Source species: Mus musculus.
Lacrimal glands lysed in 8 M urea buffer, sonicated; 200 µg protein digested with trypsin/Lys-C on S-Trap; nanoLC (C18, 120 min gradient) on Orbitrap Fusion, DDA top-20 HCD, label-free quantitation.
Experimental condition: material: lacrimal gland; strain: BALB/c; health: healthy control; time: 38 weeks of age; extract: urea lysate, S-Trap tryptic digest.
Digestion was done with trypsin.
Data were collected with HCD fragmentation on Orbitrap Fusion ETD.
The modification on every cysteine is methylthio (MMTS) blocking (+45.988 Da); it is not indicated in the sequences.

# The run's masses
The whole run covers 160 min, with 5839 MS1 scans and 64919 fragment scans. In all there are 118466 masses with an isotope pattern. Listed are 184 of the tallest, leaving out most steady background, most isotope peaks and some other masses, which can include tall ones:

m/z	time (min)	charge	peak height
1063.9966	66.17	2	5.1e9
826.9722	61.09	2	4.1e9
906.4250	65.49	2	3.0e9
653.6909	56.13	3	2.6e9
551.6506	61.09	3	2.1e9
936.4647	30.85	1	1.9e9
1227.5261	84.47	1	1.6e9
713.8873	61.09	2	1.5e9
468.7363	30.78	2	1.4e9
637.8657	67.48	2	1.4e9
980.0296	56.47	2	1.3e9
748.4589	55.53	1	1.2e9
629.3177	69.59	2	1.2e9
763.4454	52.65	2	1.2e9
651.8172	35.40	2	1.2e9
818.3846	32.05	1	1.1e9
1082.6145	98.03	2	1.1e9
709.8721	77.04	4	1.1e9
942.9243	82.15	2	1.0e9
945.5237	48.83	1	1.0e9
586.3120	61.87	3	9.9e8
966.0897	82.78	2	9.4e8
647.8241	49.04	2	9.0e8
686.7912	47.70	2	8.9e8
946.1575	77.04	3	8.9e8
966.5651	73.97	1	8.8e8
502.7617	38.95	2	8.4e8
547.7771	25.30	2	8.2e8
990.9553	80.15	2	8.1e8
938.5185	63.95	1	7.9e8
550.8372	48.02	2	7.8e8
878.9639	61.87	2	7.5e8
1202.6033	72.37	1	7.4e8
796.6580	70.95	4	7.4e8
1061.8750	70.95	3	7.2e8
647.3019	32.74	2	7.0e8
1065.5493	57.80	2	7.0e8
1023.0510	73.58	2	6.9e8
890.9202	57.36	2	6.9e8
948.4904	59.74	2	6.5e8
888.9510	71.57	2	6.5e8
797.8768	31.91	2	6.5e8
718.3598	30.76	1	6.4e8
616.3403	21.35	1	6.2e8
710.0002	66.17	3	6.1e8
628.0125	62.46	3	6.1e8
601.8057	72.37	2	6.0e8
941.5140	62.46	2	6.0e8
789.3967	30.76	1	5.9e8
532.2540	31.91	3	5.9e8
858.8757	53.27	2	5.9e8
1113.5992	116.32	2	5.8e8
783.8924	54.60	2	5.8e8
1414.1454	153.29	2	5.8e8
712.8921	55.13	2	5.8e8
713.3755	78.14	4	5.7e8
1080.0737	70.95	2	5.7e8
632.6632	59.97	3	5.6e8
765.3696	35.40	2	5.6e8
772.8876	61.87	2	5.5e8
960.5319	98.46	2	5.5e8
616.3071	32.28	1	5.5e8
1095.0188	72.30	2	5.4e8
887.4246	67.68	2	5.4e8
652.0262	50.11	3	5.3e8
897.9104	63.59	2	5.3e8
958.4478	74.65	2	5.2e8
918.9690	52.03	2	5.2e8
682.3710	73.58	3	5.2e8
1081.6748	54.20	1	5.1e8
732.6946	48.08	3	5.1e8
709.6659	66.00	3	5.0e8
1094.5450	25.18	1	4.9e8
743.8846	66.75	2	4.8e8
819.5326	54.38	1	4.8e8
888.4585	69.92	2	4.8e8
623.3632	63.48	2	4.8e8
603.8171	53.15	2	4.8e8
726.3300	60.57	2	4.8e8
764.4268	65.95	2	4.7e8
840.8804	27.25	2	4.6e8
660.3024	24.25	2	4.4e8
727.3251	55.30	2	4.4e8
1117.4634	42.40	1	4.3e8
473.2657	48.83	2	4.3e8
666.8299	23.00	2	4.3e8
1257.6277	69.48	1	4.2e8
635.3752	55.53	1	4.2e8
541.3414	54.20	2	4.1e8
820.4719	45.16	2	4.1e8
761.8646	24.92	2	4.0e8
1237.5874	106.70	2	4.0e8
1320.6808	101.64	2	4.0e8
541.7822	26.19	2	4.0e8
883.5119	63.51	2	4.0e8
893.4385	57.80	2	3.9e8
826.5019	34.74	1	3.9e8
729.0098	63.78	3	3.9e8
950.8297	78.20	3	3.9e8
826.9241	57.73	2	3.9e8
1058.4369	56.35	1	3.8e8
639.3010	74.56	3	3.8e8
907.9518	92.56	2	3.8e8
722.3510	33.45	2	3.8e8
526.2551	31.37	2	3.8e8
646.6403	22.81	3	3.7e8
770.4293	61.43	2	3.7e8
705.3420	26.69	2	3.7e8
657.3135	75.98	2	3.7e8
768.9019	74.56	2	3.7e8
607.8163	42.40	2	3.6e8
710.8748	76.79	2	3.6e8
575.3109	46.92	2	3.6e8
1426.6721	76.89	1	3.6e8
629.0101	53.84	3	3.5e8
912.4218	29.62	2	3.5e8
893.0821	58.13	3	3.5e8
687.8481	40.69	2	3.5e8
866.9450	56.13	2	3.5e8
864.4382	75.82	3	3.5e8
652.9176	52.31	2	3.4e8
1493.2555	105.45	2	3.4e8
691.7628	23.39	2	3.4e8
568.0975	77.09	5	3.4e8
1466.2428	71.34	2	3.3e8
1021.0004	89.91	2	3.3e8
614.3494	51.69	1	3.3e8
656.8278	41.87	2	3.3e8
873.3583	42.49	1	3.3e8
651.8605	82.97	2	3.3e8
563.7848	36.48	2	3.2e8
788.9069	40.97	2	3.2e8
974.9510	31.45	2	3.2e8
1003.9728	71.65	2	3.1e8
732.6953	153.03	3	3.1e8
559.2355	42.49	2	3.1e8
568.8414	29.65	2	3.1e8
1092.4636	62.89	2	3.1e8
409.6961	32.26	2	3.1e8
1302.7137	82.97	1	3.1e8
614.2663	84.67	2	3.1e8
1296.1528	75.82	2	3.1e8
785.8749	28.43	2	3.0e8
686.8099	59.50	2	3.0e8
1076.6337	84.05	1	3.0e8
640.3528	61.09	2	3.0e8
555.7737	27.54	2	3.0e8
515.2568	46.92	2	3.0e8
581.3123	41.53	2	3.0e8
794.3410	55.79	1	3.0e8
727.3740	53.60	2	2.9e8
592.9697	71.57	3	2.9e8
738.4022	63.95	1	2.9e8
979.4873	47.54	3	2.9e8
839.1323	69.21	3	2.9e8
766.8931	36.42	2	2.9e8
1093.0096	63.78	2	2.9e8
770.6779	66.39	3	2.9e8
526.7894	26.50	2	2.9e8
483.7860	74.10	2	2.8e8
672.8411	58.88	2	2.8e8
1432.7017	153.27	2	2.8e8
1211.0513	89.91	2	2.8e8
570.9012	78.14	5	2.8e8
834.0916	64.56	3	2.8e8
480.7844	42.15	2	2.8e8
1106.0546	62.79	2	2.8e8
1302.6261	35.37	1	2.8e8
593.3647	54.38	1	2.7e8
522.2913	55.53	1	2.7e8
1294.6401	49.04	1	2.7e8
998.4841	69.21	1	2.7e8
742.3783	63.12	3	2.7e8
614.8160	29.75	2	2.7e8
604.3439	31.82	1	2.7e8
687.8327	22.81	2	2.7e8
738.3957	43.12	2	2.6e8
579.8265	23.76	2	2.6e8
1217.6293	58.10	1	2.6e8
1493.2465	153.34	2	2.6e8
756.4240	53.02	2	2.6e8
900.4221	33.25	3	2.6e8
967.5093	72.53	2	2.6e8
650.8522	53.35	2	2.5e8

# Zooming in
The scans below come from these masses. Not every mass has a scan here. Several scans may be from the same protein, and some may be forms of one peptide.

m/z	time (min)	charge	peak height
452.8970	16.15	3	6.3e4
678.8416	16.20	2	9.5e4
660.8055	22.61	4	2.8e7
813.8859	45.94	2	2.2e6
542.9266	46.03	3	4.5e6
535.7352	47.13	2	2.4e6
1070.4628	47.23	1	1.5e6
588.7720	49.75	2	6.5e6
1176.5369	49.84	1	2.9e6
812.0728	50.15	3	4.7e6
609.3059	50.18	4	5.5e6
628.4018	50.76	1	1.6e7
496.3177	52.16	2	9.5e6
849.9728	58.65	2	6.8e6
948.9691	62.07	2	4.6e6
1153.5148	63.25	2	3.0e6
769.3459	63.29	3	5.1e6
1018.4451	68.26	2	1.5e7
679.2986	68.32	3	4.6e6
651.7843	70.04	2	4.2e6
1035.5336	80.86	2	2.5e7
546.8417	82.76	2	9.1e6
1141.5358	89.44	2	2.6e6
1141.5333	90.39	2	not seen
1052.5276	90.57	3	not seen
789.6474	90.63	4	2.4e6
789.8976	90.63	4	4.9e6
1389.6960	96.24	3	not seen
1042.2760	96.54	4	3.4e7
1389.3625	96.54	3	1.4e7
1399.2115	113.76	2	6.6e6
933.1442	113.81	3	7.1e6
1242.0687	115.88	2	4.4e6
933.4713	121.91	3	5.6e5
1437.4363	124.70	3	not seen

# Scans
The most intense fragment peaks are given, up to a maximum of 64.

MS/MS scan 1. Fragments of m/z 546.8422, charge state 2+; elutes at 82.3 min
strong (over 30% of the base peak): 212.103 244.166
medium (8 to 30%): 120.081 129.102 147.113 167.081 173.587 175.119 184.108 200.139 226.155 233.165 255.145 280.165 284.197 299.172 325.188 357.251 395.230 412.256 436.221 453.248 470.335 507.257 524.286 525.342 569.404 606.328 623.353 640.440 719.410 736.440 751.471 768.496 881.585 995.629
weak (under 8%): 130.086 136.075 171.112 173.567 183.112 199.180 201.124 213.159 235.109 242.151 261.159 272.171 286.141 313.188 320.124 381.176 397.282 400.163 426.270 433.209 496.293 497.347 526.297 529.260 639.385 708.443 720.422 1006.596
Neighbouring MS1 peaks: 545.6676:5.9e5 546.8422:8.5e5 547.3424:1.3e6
Explained peaks: y1 at 147.113 | y2 at 244.166 | y3 at 357.251 | b5++ at 261.159 | b7 at 736.440 | y1-H2O at 129.102 | y1-NH3 at 130.086 | y2-H2O at 226.155 | y4-H2O at 426.270 | b7-NH3 at 719.410 | a7 at 708.443 | int PKS at 313.188
Interpretation: [Gln->pyro-Glu]-QKALPKSLPK
Probability correct: 40%
Not ruled out: none
Source protein: Filensin (Bfsp1, A2AMT1), if the peptide is right

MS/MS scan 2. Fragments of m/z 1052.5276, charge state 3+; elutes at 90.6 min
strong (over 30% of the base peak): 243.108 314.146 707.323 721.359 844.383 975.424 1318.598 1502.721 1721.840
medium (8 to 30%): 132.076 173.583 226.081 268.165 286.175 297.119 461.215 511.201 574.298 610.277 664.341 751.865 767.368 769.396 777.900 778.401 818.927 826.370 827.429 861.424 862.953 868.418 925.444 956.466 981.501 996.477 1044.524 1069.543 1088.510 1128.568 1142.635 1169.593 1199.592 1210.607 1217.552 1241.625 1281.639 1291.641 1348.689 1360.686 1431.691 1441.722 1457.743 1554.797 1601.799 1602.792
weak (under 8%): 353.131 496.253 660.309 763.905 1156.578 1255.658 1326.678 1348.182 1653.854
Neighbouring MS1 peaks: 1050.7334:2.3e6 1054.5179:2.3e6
Explained peaks: y3 at 353.131 | y5 at 511.201 | y6 at 610.277 | y7 at 707.323 | y8 at 844.383 | y9 at 975.424 | y10 at 1088.510 | y11 at 1217.552 | y12 at 1318.598 | y13 at 1431.691 | y14 at 1502.721 | y14++ at 751.865 | y15 at 1601.799 | y25++ at 1291.641 | y26++ at 1348.182 | b2 at 243.108 | b3 at 314.146 | b4 at 461.215 | b5 at 574.298 | b9 at 956.466 | b10 at 1069.543 | b11 at 1156.578 | b12 at 1255.658 | b13 at 1326.678 | b14 at 1441.722 | b14++ at 721.359 | b15 at 1554.797 | b15++ at 777.900 | b16 at 1653.854 | b16++ at 827.429 | b17++ at 862.953 | y8-H2O at 826.370 | b2-NH3 at 226.081 | b3-NH3 at 297.119 | b15-NH3++ at 769.396 | b16-NH3++ at 818.927 | int AIT-H2O at 268.165 | int AIT at 286.175 | b15++ iso1 at 778.401 | y26++ iso1 at 1348.689 | y15 iso1 at 1602.792
Interpretation: NQAFLTGSHISVADLVAITELMHPVSAGCK
Probability correct: 99%
Not ruled out: none
Source protein: Glutathione S-transferase theta-3 (Gstt3, Q99L20)

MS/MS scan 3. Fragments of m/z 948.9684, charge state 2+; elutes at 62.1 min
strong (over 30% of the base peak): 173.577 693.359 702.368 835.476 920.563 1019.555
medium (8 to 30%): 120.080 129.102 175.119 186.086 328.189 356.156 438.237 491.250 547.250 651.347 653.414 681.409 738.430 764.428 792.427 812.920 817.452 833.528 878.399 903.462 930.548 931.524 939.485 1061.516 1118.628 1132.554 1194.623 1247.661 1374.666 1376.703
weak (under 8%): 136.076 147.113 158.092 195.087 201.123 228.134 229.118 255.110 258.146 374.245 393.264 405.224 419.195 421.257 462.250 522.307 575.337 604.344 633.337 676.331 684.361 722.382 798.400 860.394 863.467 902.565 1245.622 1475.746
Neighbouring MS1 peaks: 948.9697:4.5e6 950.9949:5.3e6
Explained peaks: y1 at 147.113 | y3 at 438.237 | y6 at 693.359 | y7 at 792.427 | y9 at 1019.555 | y10 at 1118.628 | y11 at 1247.661 | y12 at 1376.703 | y14++ at 812.920 | b2 at 186.086 | b8 at 878.399 | y1-H2O at 129.102 | y2-NH3 at 258.146 | y6-NH3 at 676.331 | y8-NH3 at 903.462 | b3-H2O at 255.110 | b4-H2O at 356.156 | b8-H2O at 860.394 | a2 at 158.092 | int EVV at 328.189 | int PSAY at 419.195 | int PSAYQ at 547.250 | imm(F) at 120.080 | imm(Y) at 136.076
Interpretation: NASTFEEVVQVPSAYQK
Probability correct: 99%
Not ruled out: none
Source protein: Src substrate cortactin (Cttn, Q60598)

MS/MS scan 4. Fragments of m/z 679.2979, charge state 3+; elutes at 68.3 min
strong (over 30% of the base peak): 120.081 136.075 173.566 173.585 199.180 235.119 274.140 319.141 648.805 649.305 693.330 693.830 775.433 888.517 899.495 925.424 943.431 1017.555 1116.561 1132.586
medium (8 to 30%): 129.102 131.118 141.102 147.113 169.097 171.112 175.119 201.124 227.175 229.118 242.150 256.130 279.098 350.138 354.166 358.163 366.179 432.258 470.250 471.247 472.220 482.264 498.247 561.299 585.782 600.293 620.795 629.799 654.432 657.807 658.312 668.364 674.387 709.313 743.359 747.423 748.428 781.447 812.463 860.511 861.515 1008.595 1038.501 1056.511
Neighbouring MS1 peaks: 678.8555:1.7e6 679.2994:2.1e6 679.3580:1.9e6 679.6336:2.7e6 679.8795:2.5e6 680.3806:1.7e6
Explained peaks: y3 at 274.140 | b2 at 235.119 | b5 at 600.293 | b8 at 943.431 | b8++ at 472.220 | b9 at 1056.511 | b10++ at 585.782 | b12++ at 657.807 | b13++ at 693.330 | y3-H2O at 256.130 | b3-H2O at 354.166 | b8-H2O at 925.424 | b9-H2O at 1038.501 | b11-NH3++ at 620.795 | b12-H2O++ at 648.805 | b12-NH3++ at 649.305 | int HDI at 366.179 | b13++ iso1 at 693.830
Interpretation: HPHDIIDDINSGAVECPAS
Probability correct: 90%
Not ruled out: none
Source protein: Large ribosomal subunit protein uL11 (Rpl12, P35979)
Likely co-fragmented peptide: LLDELTLEGVTR/2 at m/z 679.88, with y1 at 175.119 | b2 at 227.175 | y4 at 432.258 | b4 at 471.247 | y5 at 561.299 | y6 at 674.387 | y7 at 775.433 | y8 at 888.517 | y9 at 1017.555 | y10 at 1132.586

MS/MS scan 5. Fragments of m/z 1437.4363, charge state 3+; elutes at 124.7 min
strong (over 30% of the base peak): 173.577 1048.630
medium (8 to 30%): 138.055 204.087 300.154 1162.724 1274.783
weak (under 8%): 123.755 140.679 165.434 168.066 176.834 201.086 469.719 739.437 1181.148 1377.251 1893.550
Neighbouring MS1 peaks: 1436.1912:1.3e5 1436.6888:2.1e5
Explained peaks: y9 at 1048.630 | y11 at 1274.783 | b2 at 201.086 | b3 at 300.154
Interpretation: AEVLNPMINSVFLEGSNSTTYVQDALQLLLPVLQVSHIR isolated at M+1
Probability correct: 55%
Not ruled out: none
Source protein: Protein Noxp20 (Fam114a1, Q9D281), if the peptide is right

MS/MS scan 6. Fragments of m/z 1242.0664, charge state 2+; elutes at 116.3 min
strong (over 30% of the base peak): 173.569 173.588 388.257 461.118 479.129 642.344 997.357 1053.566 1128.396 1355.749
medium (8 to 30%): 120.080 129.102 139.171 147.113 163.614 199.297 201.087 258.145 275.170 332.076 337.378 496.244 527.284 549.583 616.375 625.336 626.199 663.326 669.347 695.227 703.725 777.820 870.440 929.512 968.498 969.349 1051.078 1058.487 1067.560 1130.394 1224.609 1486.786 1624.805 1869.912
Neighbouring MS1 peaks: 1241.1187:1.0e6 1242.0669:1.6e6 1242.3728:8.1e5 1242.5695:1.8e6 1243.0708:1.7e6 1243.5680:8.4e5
Explained peaks: y1 at 147.113 | y2 at 275.170 | y3 at 388.257 | y5 at 616.375 | y12 at 1355.749 | y13 at 1486.786 | b4 at 479.129 | b5 at 626.199 | b8 at 997.357 | b9 at 1128.396 | b13++ at 777.820 | y1-H2O at 129.102 | y2-NH3 at 258.145 | b3-H2O at 332.076 | b4-H2O at 461.118 | b6-H2O at 695.227 | int AE at 201.087 | int PSLEEL at 669.347 | imm(F) at 120.080
Interpretation: [Acetyl]-ACSEFSFHMPSLEELAEVLQK
Probability correct: 90%
Not ruled out: none
Source protein: Ester hydrolase C11orf54 homolog (Q91V76)

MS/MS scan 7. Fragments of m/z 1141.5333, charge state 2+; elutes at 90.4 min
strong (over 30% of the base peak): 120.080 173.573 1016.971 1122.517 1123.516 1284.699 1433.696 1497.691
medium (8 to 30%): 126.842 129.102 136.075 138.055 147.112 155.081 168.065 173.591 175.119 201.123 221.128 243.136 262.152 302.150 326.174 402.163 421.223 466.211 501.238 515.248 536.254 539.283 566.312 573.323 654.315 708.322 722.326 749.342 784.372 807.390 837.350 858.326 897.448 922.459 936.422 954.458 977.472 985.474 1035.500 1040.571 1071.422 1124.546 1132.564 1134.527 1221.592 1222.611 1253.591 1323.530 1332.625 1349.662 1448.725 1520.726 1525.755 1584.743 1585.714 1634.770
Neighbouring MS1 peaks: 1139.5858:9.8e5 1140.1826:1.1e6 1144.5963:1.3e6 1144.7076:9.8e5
Explained peaks: y1 at 147.112 | y5 at 573.323 | y6 at 722.326 | y7 at 837.350 | y8 at 936.422 | y9 at 1035.500 | y10 at 1122.517 | y11 at 1221.592 | y12 at 1349.662 | y13 at 1448.725 | y15 at 1634.770 | b5 at 501.238 | y1-H2O at 129.102 | y12-NH3 at 1332.625 | int PDL at 326.174 | imm(F) at 120.080 | y10 iso1 at 1123.516
Interpretation: GLTDNFADVQVSVVDCPDLTK
Probability correct: 99%
Not ruled out: none
Source protein: Ester hydrolase C11orf54 homolog (Q91V76)

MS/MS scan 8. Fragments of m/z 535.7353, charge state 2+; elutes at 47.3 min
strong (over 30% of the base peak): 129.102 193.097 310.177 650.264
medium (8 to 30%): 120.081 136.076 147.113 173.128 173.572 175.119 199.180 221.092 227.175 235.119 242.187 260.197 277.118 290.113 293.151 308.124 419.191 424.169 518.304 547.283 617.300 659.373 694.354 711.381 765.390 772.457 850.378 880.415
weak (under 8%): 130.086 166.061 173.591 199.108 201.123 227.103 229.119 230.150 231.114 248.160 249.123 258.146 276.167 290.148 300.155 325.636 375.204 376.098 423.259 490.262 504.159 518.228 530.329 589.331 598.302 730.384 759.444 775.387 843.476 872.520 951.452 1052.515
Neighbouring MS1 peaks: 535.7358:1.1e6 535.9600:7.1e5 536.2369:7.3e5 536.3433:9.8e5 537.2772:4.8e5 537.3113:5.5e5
Explained peaks: y1 at 147.113 | y3 at 424.169 | y5 at 650.264 | y5++ at 325.636 | y7 at 850.378 | b2 at 221.092 | b3 at 308.124 | y1-H2O at 129.102 | y1-NH3 at 130.086 | y2-NH3 at 258.146 | b3-H2O at 290.113 | a2 at 193.097 | int PEC at 376.098 | int PECQ at 504.159 | imm(Y) at 136.076
Interpretation: GYSIPECQK
Probability correct: 99%
Not ruled out: none
Source protein: Citrate synthase, mitochondrial (Cs, Q9CZU6)

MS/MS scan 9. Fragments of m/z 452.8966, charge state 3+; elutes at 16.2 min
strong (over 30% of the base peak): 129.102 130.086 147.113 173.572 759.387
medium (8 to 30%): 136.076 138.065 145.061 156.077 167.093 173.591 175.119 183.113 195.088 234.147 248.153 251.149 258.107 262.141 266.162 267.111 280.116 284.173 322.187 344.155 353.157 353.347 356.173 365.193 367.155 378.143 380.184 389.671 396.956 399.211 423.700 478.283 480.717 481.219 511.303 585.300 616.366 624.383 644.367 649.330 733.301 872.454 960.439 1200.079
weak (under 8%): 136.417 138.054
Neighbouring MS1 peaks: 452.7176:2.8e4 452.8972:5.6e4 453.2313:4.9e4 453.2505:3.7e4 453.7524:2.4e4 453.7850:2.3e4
Explained peaks: y1 at 147.113 | y2 at 284.173 | y4 at 511.303 | y5 at 624.383 | b2 at 145.061 | b7 at 733.301 | b7++ at 367.155 | b8++ at 423.700 | b9 at 960.439 | b9++ at 480.717 | y1-H2O at 129.102 | y1-NH3 at 130.086 | y2-H2O at 266.162 | int HIN at 365.193
Interpretation: GSGHQEHINIHK
Probability correct: 99%
Not ruled out: none
Source protein: Src substrate cortactin (Cttn, Q60598)

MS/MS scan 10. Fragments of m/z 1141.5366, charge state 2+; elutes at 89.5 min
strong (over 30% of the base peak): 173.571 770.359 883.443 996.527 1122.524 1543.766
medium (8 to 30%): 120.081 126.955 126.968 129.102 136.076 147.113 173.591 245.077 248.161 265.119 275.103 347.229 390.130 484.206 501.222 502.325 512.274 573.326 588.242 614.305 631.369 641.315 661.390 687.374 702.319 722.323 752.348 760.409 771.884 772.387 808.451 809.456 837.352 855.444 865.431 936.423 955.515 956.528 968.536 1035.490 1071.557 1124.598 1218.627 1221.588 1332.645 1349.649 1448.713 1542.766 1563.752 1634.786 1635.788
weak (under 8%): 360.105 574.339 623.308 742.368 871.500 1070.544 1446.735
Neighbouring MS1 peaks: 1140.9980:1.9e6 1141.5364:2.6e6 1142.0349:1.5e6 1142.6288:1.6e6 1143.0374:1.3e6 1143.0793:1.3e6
Same precursor as scan 7. The peaks in common include scan 7's y7, y8, y9, y10, y11, y12, y13 and y15.
Explained peaks: y1 at 147.113 | y2 at 248.161 | y5 at 573.326 | y6 at 722.323 | y7 at 837.352 | y8 at 936.423 | y9 at 1035.490 | y10 at 1122.524 | y11 at 1221.588 | y12 at 1349.649 | y13 at 1448.713 | y14 at 1563.752 | y15 at 1634.786 | y1-H2O at 129.102 | b5-NH3 at 484.206 | b7-NH3 at 702.319 | b15-H2O at 1542.766 | imm(F) at 120.081 | y15 iso1 at 1635.788
Interpretation: GLTDNFADVQVSVVDCPDLTK
Probability correct: 99%
Not ruled out: none
Source protein: Ester hydrolase C11orf54 homolog (Q91V76)

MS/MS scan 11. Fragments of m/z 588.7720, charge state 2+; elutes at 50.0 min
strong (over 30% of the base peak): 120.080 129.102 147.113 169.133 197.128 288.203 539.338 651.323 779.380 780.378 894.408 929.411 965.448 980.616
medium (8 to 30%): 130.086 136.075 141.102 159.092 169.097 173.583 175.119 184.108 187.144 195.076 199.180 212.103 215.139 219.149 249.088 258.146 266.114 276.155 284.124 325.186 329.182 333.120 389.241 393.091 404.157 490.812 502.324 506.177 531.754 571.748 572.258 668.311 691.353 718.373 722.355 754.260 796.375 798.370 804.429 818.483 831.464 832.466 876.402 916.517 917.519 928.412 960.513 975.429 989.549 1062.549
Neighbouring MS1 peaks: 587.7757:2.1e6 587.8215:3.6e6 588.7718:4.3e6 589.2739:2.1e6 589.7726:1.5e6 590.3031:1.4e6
Explained peaks: y1 at 147.113 | y2 at 276.155 | y3 at 389.241 | y4 at 502.324 | y5 at 651.323 | y6 at 722.355 | y7 at 779.380 | y8 at 894.408 | y9 at 965.448 | y10++ at 531.754 | b2 at 212.103 | y1-H2O at 129.102 | y1-NH3 at 130.086 | y2-H2O at 258.146 | y8-H2O at 876.402 | b2-NH3 at 195.076 | b3-NH3 at 266.114 | a2 at 184.108 | int PAD at 284.124 | int DGAC at 393.091
Interpretation: NPADGACLLEK
Probability correct: 99%
Not ruled out: none
Source protein: Ester hydrolase C11orf54 homolog (Q91V76)

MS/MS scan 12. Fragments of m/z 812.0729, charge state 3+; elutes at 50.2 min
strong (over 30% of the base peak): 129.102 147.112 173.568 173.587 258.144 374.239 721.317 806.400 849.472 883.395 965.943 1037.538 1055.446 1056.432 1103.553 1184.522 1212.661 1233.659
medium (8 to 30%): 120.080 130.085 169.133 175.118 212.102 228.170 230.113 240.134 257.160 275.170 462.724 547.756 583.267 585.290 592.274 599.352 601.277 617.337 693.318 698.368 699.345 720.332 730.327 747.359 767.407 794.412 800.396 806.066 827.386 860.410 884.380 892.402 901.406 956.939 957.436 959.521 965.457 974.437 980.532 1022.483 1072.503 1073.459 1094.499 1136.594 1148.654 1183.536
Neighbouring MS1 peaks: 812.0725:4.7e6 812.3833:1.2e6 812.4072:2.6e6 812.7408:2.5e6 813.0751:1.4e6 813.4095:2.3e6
Explained peaks: y1 at 147.112 | y2 at 275.170 | y3 at 374.239 | y8 at 849.472 | y9 at 980.532 | y10 at 1037.538 | y11 at 1136.594 | y12 at 1233.659 | y12++ at 617.337 | y15++ at 767.407 | b2 at 230.113 | b5 at 601.277 | b7 at 901.406 | b9 at 1073.459 | b12++ at 699.345 | b18++ at 974.437 | y1-H2O at 129.102 | y1-NH3 at 130.085 | y2-H2O at 257.160 | y2-NH3 at 258.144 | b2-H2O at 212.102 | b5-H2O at 583.267 | b6-H2O at 720.332 | b6-NH3 at 721.317 | b7-H2O at 883.395 | b7-NH3 at 884.380 | b9-H2O at 1055.446 | b9-NH3 at 1056.432 | b10-H2O at 1183.536 | b10-NH3 at 1184.522 | b10-H2O++ at 592.274 | b17-NH3++ at 892.402 | b18-H2O++ at 965.457 | b18-NH3++ at 965.943 | b19-NH3++ at 1022.483 | precursor-H2O+++ at 806.066 | precursor-NH3+++ at 806.400 | imm(F) at 120.080
Interpretation: QTLEEHYGDKPVGMGGTFIVQK
Probability correct: 99%
Not ruled out: none
Source protein: Ester hydrolase C11orf54 homolog (Q91V76)

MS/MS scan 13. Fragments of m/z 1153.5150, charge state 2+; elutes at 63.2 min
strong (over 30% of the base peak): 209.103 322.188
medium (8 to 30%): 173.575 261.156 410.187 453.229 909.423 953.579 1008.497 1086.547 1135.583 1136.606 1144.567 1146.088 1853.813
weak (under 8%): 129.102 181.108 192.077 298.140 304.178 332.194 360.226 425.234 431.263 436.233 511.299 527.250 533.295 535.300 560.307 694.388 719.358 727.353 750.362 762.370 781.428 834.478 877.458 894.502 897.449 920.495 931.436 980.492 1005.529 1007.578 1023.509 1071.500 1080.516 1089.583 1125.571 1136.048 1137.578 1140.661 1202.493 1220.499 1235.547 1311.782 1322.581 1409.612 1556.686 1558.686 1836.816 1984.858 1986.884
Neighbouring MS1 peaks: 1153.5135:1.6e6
Explained peaks: y2 at 261.156 | y3 at 360.226 | y4 at 431.263 | y5 at 560.307 | y7 at 762.370 | y10 at 1086.547 | y11 at 1235.547 | y12 at 1322.581 | y13 at 1409.612 | y14 at 1556.686 | y17 at 1853.813 | y18 at 1984.858 | b2 at 209.103 | b3 at 322.188 | b4 at 453.229 | b7 at 750.362 | b10 at 1071.500 | b11 at 1220.499 | y1-H2O at 129.102 | b3-H2O at 304.178 | b10-H2O++ at 527.250 | b11-H2O at 1202.493 | a2 at 181.108 | a4 at 425.234 | int PAE at 298.140
Interpretation: AHIMPAEFSSCPLNSDEAVNK
Probability correct: 99%
Not ruled out: none
Source protein: Ester hydrolase C11orf54 homolog (Q91V76)

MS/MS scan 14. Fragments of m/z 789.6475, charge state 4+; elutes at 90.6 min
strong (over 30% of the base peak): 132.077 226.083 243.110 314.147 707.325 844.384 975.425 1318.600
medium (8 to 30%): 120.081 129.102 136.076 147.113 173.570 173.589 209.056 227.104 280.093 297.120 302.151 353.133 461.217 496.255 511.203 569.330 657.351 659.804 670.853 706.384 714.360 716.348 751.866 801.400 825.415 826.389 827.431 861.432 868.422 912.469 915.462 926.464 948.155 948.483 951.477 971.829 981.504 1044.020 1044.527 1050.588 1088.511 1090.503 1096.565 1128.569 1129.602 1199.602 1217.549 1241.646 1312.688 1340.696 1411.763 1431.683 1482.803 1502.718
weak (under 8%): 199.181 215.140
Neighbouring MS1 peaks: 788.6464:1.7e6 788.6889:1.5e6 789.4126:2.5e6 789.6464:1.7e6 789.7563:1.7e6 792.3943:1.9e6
Same neutral mass as scan 2, in a different charge state and at about the same time. Recurring here: scan 2's y8, y9, y10, y11, y12, y13, y14 and y14++.
Explained peaks: y1 at 147.113 | y3 at 353.133 | y5 at 511.203 | y7 at 707.325 | y8 at 844.384 | y9 at 975.425 | y10 at 1088.511 | y11 at 1217.549 | y12 at 1318.600 | y12++ at 659.804 | y13 at 1431.683 | y13++ at 716.348 | y14 at 1502.718 | y14++ at 751.866 | y15++ at 801.400 | y17++ at 915.462 | y20++ at 1044.020 | y25+++ at 861.432 | y27+++ at 948.155 | y28+++ at 971.829 | b2 at 243.110 | b3 at 314.147 | b4 at 461.217 | b16++ at 827.431 | y1-H2O at 129.102 | b2-NH3 at 226.083 | b3-NH3 at 297.120 | b7-H2O at 714.360 | int LT at 215.140 | imm(F) at 120.081 | y27+++ iso1 at 948.483 | y20++ iso1 at 1044.527
Interpretation: NQAFLTGSHISVADLVAITELMHPVSAGCK
Probability correct: 99%
Not ruled out: none
Source protein: Glutathione S-transferase theta-3 (Gstt3, Q99L20)

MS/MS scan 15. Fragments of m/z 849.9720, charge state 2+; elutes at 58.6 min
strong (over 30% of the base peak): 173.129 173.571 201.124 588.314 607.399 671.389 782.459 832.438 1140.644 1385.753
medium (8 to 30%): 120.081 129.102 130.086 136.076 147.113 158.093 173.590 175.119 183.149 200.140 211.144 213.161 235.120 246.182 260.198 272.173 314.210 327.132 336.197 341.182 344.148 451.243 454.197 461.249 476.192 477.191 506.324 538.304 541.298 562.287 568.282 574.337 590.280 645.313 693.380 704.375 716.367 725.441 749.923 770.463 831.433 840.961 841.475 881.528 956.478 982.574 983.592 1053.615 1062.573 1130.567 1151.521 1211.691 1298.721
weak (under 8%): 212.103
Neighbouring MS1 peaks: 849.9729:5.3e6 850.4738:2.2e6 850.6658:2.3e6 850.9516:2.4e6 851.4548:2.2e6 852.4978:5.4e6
Explained peaks: y1 at 147.113 | y2 at 246.182 | y7 at 725.441 | y8 at 782.459 | y9 at 881.528 | y10 at 982.574 | y11 at 1053.615 | y12 at 1140.644 | y13 at 1211.691 | y14 at 1298.721 | y15 at 1385.753 | y15++ at 693.380 | y16++ at 749.923 | b2 at 201.124 | b3 at 314.210 | y1-H2O at 129.102 | y1-NH3 at 130.086 | b6-H2O at 541.298 | a2 at 173.129 | precursor-NH3++ at 841.475
Interpretation: SLLSSASATVGHGLTAVK
Probability correct: 99%
Not ruled out: none
Source protein: Protein Noxp20 (Fam114a1, Q9D281)

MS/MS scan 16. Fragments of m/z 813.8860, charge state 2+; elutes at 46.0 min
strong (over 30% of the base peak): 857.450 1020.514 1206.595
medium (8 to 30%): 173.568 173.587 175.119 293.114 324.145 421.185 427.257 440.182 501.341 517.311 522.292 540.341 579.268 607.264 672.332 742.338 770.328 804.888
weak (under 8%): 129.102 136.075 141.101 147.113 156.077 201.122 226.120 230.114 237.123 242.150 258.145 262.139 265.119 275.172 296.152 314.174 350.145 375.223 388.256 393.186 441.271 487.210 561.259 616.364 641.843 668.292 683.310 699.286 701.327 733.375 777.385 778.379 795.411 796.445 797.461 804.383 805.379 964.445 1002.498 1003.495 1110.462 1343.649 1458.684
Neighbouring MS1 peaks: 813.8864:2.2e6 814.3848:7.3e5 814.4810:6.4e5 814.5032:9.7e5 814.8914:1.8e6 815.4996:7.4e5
Explained peaks: y1 at 175.119 | y4 at 517.311 | y7 at 857.450 | y8 at 1020.514 | y9 at 1206.595 | y10 at 1343.649 | y10++ at 672.332 | y11 at 1458.684 | b4 at 421.185 | b5 at 607.264 | b6 at 770.328 | b9 at 1110.462 | y8-H2O at 1002.498 | y8-NH3 at 1003.495 | a2 at 141.101 | a4 at 393.186 | a5 at 579.268 | a6 at 742.338 | precursor-H2O++ at 804.888 | precursor-NH3++ at 805.379 | int PQ at 226.120 | int QT at 230.114 | int LQ at 242.150 | int HW-CO at 296.152 | int HW at 324.145 | int PDH at 350.145 | int HWY at 487.210 | int PDHWY at 699.286 | imm(Y) at 136.075
Interpretation: APDHWYPQDLQTR
Probability correct: 99%
Not ruled out: none
Source protein: Glutathione S-transferase theta-3 (Gstt3, Q99L20)

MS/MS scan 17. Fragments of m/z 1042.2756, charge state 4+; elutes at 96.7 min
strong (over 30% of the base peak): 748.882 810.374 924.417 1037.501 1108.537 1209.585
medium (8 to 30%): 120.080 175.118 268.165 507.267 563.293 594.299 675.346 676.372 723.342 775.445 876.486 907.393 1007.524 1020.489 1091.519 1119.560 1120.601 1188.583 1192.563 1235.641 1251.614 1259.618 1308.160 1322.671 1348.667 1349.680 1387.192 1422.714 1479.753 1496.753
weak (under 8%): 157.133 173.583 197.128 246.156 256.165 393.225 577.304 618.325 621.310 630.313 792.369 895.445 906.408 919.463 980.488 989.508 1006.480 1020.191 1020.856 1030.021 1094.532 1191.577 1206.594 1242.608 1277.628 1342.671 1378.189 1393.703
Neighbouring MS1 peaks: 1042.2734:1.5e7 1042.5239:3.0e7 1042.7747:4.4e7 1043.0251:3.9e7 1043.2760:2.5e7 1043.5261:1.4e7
Explained peaks: y1 at 175.118 | y2 at 246.156 | y3 at 393.225 | y4 at 507.267 | y5 at 594.299 | y6 at 723.342 | y7 at 810.374 | y8 at 924.417 | y9 at 1037.501 | y10 at 1108.537 | y11 at 1209.585 | y12 at 1322.671 | y13 at 1393.703 | b3 at 256.165 | b6 at 577.304 | b7 at 676.372 | b8 at 775.445 | b9 at 876.486 | b10 at 1007.524 | b12 at 1235.641 | b12++ at 618.325 | b13 at 1349.680 | b13++ at 675.346 | b14 at 1496.753 | b14++ at 748.882 | b19++ at 1030.021 | b23++ at 1251.614 | b24++ at 1308.160 | b26++ at 1387.192 | b27++ at 1422.714 | b29+++ at 1020.191 | y7-H2O at 792.369 | y8-H2O at 906.408 | y8-NH3 at 907.393 | y10-NH3 at 1091.519 | y11-NH3 at 1192.563 | b23-H2O++ at 1242.608 | b25-H2O++ at 1342.671 | b26-H2O++ at 1378.189 | int PTNLH at 563.293 | imm(F) at 120.080
Interpretation: AALPSHVVTMLDNFPTNLHPMSQLSAAITALNSESNFAR
Probability correct: 99%
Not ruled out: none
Source protein: Citrate synthase, mitochondrial (Cs, Q9CZU6)

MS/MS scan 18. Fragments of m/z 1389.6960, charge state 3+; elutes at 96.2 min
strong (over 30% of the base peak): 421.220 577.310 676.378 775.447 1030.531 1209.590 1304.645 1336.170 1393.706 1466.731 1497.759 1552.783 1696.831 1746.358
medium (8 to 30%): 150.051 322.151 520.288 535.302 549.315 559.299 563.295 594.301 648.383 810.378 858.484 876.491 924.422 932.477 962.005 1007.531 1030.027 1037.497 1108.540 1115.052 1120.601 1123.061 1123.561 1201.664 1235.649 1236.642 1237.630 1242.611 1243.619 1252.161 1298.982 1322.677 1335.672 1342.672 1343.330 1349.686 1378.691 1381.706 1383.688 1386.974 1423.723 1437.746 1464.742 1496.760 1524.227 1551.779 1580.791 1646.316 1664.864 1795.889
Compared with scan 17, this peptide measures about 0.99 Da heavier. Recurring here: scan 17's y5, y7, y8, y9, y10, y11, y12 and y13. Moved by the same mass, divided by the ion's charge: that scan's b19++ to 1030.531.
Explained peaks: y5 at 594.301 | y7 at 810.378 | y8 at 924.422 | y9 at 1037.497 | y10 at 1108.540 | y11 at 1209.590 | y12 at 1322.677 | y13 at 1393.706 | y14 at 1464.742 | y15 at 1551.779 | y16 at 1664.864 | y21++ at 1123.061 | y25++ at 1336.170 | y27++ at 1466.731 | y28++ at 1524.227 | y29++ at 1580.791 | y30++ at 1646.316 | y31++ at 1696.831 | y32++ at 1746.358 | y33++ at 1795.889 | b6 at 577.310 | b7 at 676.378 | b8 at 775.447 | b9 at 876.491 | b10 at 1007.531 | b11 at 1120.601 | b12 at 1235.649 | b13 at 1349.686 | b14 at 1496.760 | b18++ at 962.005 | b19++ at 1030.531 | y12-H2O at 1304.645 | b6-H2O at 559.299 | b9-H2O at 858.484 | b23-NH3++ at 1243.619 | b26-H2O++ at 1378.691 | a6 at 549.315 | a7 at 648.383 | precursor-H2O+++ at 1383.688 | int PSH at 322.151 | int PSHV at 421.220 | int PSHVV at 520.288 | y21++ iso1 at 1123.561 | b12 iso1 at 1236.642 | b14 iso1 at 1497.759 | y15 iso1 at 1552.783
Interpretation: AALPSHVVTMLDNFPTN[Deamidated]LHPMSQLSAAITALNSESNFAR
Probability correct: 75%
Not ruled out: AALPSHVVTMLDNFPTNLHPMSQ[Deamidated]LSAAITALNSESNFAR 10%
Source protein: Citrate synthase, mitochondrial (Cs, Q9CZU6)

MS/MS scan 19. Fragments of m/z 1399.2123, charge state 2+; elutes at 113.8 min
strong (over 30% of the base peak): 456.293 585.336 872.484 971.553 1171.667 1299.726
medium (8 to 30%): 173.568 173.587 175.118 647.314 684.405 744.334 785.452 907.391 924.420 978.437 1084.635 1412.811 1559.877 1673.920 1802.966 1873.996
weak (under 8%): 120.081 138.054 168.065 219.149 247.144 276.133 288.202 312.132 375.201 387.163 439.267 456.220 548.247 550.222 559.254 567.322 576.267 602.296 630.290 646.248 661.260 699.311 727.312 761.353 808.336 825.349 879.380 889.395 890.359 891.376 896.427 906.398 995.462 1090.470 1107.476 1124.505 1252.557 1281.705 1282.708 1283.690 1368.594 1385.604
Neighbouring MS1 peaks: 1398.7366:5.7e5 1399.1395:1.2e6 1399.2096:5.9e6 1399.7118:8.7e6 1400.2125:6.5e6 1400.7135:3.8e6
Explained peaks: y1 at 175.118 | y2 at 288.202 | y4 at 456.293 | y5 at 585.336 | y6 at 684.405 | y7 at 785.452 | y8 at 872.484 | y9 at 971.553 | y10 at 1084.635 | y11 at 1171.667 | y12 at 1299.726 | y13 at 1412.811 | y14 at 1559.877 | y15 at 1673.920 | y16 at 1802.966 | y17 at 1873.996 | b2 at 247.144 | b3 at 375.201 | b6 at 647.314 | b7 at 761.353 | b8 at 924.420 | b9 at 995.462 | b10 at 1124.505 | b12 at 1385.604 | y4-NH3 at 439.267 | y5-H2O at 567.322 | y12-H2O at 1281.705 | y12-NH3 at 1282.708 | b5-NH3 at 559.254 | b6-NH3 at 630.290 | b7-NH3 at 744.334 | b8-NH3 at 907.391 | b9-NH3 at 978.437 | b10-NH3 at 1107.476 | b12-NH3 at 1368.594 | a2 at 219.149 | a8 at 896.427 | int FQ at 276.133 | int SNAN at 387.163 | imm(F) at 120.081
Interpretation: VFQSNANYAENFIQSIVSTVEPALR
Probability correct: 99%
Not ruled out: none
Source protein: Phosphoglucomutase-1 (Pgm1, Q9D0F9)

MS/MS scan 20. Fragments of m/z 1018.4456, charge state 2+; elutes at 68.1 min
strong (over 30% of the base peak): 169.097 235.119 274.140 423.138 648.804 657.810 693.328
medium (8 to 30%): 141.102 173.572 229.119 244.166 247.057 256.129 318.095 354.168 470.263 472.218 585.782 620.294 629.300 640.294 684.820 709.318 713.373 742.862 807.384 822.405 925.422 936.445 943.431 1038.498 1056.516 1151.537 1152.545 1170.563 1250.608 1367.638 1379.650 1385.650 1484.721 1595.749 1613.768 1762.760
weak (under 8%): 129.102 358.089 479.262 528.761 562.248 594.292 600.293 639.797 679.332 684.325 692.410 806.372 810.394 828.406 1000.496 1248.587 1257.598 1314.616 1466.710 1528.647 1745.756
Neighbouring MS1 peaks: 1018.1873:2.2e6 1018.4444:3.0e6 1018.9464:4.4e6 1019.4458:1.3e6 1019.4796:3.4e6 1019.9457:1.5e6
Same neutral mass as scan 4, in a different charge state and at about the same time. Recurring here: scan 4's b2, b5, b8, b9, b10++, b12++, b13++ and y3.
Explained peaks: y3 at 274.140 | y4 at 423.138 | b2 at 235.119 | b5 at 600.293 | b6 at 713.373 | b7 at 828.406 | b8 at 943.431 | b9 at 1056.516 | b9++ at 528.761 | b10 at 1170.563 | b10++ at 585.782 | b11 at 1257.598 | b11++ at 629.300 | b12 at 1314.616 | b12++ at 657.810 | b13 at 1385.650 | b13++ at 693.328 | b14 at 1484.721 | b14++ at 742.862 | b15 at 1613.768 | b15++ at 807.384 | b16 at 1762.760 | y3-H2O at 256.129 | b3-H2O at 354.168 | b7-H2O at 810.394 | b8-H2O at 925.422 | b9-H2O at 1038.498 | b10-H2O at 1152.545 | b11-H2O++ at 620.294 | b12-H2O++ at 648.804 | b13-H2O at 1367.638 | b13-H2O++ at 684.325 | b13-NH3++ at 684.820 | b14-H2O at 1466.710 | b15-H2O at 1595.749 | int PA-CO at 141.102 | int PA at 169.097 | int DI at 229.119 | int CP at 247.057 | int CPA at 318.095 | int HDII at 479.262
Interpretation: HPHDIIDDINSGAVECPAS
Probability correct: 99%
Not ruled out: none
Source protein: Large ribosomal subunit protein uL11 (Rpl12, P35979)

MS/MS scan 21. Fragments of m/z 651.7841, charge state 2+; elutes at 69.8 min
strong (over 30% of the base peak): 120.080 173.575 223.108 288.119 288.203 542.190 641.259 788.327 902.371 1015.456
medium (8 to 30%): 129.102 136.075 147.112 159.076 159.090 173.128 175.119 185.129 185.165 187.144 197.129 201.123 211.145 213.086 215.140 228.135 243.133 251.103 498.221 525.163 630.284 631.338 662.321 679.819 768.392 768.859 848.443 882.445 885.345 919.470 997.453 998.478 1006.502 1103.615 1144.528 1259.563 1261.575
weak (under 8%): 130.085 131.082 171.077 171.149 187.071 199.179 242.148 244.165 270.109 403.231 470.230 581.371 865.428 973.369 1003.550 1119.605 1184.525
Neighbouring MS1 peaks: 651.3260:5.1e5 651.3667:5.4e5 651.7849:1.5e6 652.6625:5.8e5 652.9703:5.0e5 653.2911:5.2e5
Explained peaks: y1 at 175.119 | y4 at 542.190 | y5 at 641.259 | y6 at 788.327 | y7 at 902.371 | y8 at 1015.456 | b2 at 159.076 | b3 at 288.119 | b6 at 662.321 | y4-NH3 at 525.163 | y7-NH3 at 885.345 | y8-H2O at 997.453 | b3-H2O at 270.109 | b5-NH3 at 498.221 | a2 at 131.082 | imm(F) at 120.080
Interpretation: TGELNFVSCMR
Probability correct: 99%
Not ruled out: none
Source protein: Ester hydrolase C11orf54 homolog (Q91V76)

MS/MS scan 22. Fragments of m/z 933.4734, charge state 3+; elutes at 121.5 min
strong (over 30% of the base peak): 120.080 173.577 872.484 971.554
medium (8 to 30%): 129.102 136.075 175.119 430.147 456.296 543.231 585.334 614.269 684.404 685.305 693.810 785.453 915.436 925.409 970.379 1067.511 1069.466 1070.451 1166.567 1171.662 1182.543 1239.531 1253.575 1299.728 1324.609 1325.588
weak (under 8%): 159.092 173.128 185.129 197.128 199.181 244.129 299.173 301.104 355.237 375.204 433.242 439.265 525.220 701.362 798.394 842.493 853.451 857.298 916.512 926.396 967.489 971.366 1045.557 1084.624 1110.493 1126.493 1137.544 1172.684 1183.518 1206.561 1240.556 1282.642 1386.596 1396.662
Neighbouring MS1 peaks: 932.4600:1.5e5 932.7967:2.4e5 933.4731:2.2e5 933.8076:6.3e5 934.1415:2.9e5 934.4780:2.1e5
Explained peaks: y1 at 175.119 | y4 at 456.296 | y5 at 585.334 | y6 at 684.404 | y7 at 785.453 | y8 at 872.484 | y9 at 971.554 | y10 at 1084.624 | y11 at 1171.662 | y12 at 1299.728 | b3 at 375.204 | b8 at 925.409 | b11 at 1239.531 | b12 at 1386.596 | y4-NH3 at 439.265 | imm(F) at 120.080 | imm(Y) at 136.075
Interpretation: VFQSNAN[Deamidated]YAENFIQSIVSTVEPALR
Probability correct: 45%
Not ruled out: VFQSN[Deamidated]ANYAENFIQSIVSTVEPALR 45%
Source protein: Phosphoglucomutase-1 (Pgm1, Q9D0F9)

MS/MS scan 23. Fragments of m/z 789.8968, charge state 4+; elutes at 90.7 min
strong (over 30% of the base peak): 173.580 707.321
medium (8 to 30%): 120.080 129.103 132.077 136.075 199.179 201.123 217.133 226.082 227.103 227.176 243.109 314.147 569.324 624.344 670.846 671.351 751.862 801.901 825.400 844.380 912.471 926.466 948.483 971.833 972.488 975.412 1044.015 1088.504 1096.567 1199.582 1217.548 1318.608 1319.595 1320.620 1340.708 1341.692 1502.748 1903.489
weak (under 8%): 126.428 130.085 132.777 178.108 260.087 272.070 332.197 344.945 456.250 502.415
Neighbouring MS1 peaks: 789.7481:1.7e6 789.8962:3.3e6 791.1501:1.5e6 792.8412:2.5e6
Explained peaks: y7 at 707.321 | y8 at 844.380 | y9 at 975.412 | y10 at 1088.504 | y11 at 1217.548 | y14++ at 751.862 | y20++ at 1044.015 | y28+++ at 971.833 | b2 at 243.109 | b3 at 314.147 | y1-H2O at 129.103 | y1-NH3 at 130.085 | b2-NH3 at 226.082 | int AFL at 332.197 | imm(F) at 120.080
Interpretation: NQAFLTGSHISVADLVAITELMHPVSAGCK isolated at M+1
Probability correct: 90%
Not ruled out: none
Source protein: Glutathione S-transferase theta-3 (Gstt3, Q99L20)

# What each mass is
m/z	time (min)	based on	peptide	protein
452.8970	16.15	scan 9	GSGHQEHINIHK	Cttn
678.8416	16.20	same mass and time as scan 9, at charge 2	GSGHQEHINIHK	Cttn
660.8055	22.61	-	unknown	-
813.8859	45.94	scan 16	APDHWYPQDLQTR	Gstt3
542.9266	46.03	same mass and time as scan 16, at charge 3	APDHWYPQDLQTR	Gstt3
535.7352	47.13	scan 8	GYSIPECQK	Cs
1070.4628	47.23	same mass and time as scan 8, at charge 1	GYSIPECQK	Cs
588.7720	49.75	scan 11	NPADGACLLEK	Ester hydrolase C11orf54 homolog (Q91V76)
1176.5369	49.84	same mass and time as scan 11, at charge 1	NPADGACLLEK	Ester hydrolase C11orf54 homolog (Q91V76)
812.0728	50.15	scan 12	QTLEEHYGDKPVGMGGTFIVQK	Ester hydrolase C11orf54 homolog (Q91V76)
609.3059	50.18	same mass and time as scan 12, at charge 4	QTLEEHYGDKPVGMGGTFIVQK	Ester hydrolase C11orf54 homolog (Q91V76)
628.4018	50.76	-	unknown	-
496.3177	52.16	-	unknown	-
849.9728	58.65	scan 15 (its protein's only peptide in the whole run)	SLLSSASATVGHGLTAVK	Fam114a1 (rests on one peptide)
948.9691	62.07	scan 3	NASTFEEVVQVPSAYQK	Cttn
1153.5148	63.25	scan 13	AHIMPAEFSSCPLNSDEAVNK	Ester hydrolase C11orf54 homolog (Q91V76)
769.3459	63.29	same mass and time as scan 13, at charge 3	AHIMPAEFSSCPLNSDEAVNK	Ester hydrolase C11orf54 homolog (Q91V76)
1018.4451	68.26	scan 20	HPHDIIDDINSGAVECPAS	Rpl12
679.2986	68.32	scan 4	HPHDIIDDINSGAVECPAS	Rpl12
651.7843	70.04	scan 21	TGELNFVSCMR	Ester hydrolase C11orf54 homolog (Q91V76)
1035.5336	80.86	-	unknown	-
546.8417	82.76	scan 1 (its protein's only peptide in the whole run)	[Gln->pyro-Glu]-QKALPKSLPK (only a guess)	Bfsp1, if the peptide is right (rests on one peptide)
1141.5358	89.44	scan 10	GLTDNFADVQVSVVDCPDLTK	Ester hydrolase C11orf54 homolog (Q91V76)
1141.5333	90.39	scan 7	GLTDNFADVQVSVVDCPDLTK	Ester hydrolase C11orf54 homolog (Q91V76)
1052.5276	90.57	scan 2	NQAFLTGSHISVADLVAITELMHPVSAGCK	Gstt3
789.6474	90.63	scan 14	NQAFLTGSHISVADLVAITELMHPVSAGCK	Gstt3
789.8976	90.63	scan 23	NQAFLTGSHISVADLVAITELMHPVSAGCK isolated at M+1	Gstt3
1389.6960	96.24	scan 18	AALPSHVVTMLDNFPTN[Deamidated]LHPMSQLSAAITALNSESNFAR (site uncertain)	Cs
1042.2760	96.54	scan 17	AALPSHVVTMLDNFPTNLHPMSQLSAAITALNSESNFAR	Cs
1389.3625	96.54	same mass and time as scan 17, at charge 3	AALPSHVVTMLDNFPTNLHPMSQLSAAITALNSESNFAR	Cs
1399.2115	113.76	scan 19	VFQSNANYAENFIQSIVSTVEPALR	Pgm1
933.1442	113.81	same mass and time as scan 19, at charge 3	VFQSNANYAENFIQSIVSTVEPALR	Pgm1
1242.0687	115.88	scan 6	[Acetyl]-ACSEFSFHMPSLEELAEVLQK	Ester hydrolase C11orf54 homolog (Q91V76)
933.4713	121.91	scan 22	VFQSNAN[Deamidated]YAENFIQSIVSTVEPALR (site uncertain)	Pgm1
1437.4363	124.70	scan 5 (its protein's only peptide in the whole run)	AEVLNPMINSVFLEGSNSTTYVQDALQLLLPVLQVSHIR isolated at M+1 (uncertain)	Fam114a1, if the peptide is right (rests on one peptide)

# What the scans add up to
- Scans 2, 14, 16 and 23: 2 peptides of Glutathione S-transferase theta-3 (Gstt3, Q99L20). These scans cover residues 80-92 and 154-183 of its 241 residues.
- Scans 3 and 9: 2 peptides of Src substrate cortactin (Cttn, Q60598). These scans cover residues 46-57 and 320-336 of its 546 residues.
- Scans 6, 7, 10, 11, 12, 13 and 21: 6 peptides of Ester hydrolase C11orf54 homolog (Q91V76). These scans cover residues 2-43, 134-144, 179-211 and 216-236 of its 315 residues.
- Scans 8, 17 and 18: 2 peptides of Citrate synthase, mitochondrial (Cs, Q9CZU6). These scans cover residues 95-103 and 145-183 of its 464 residues.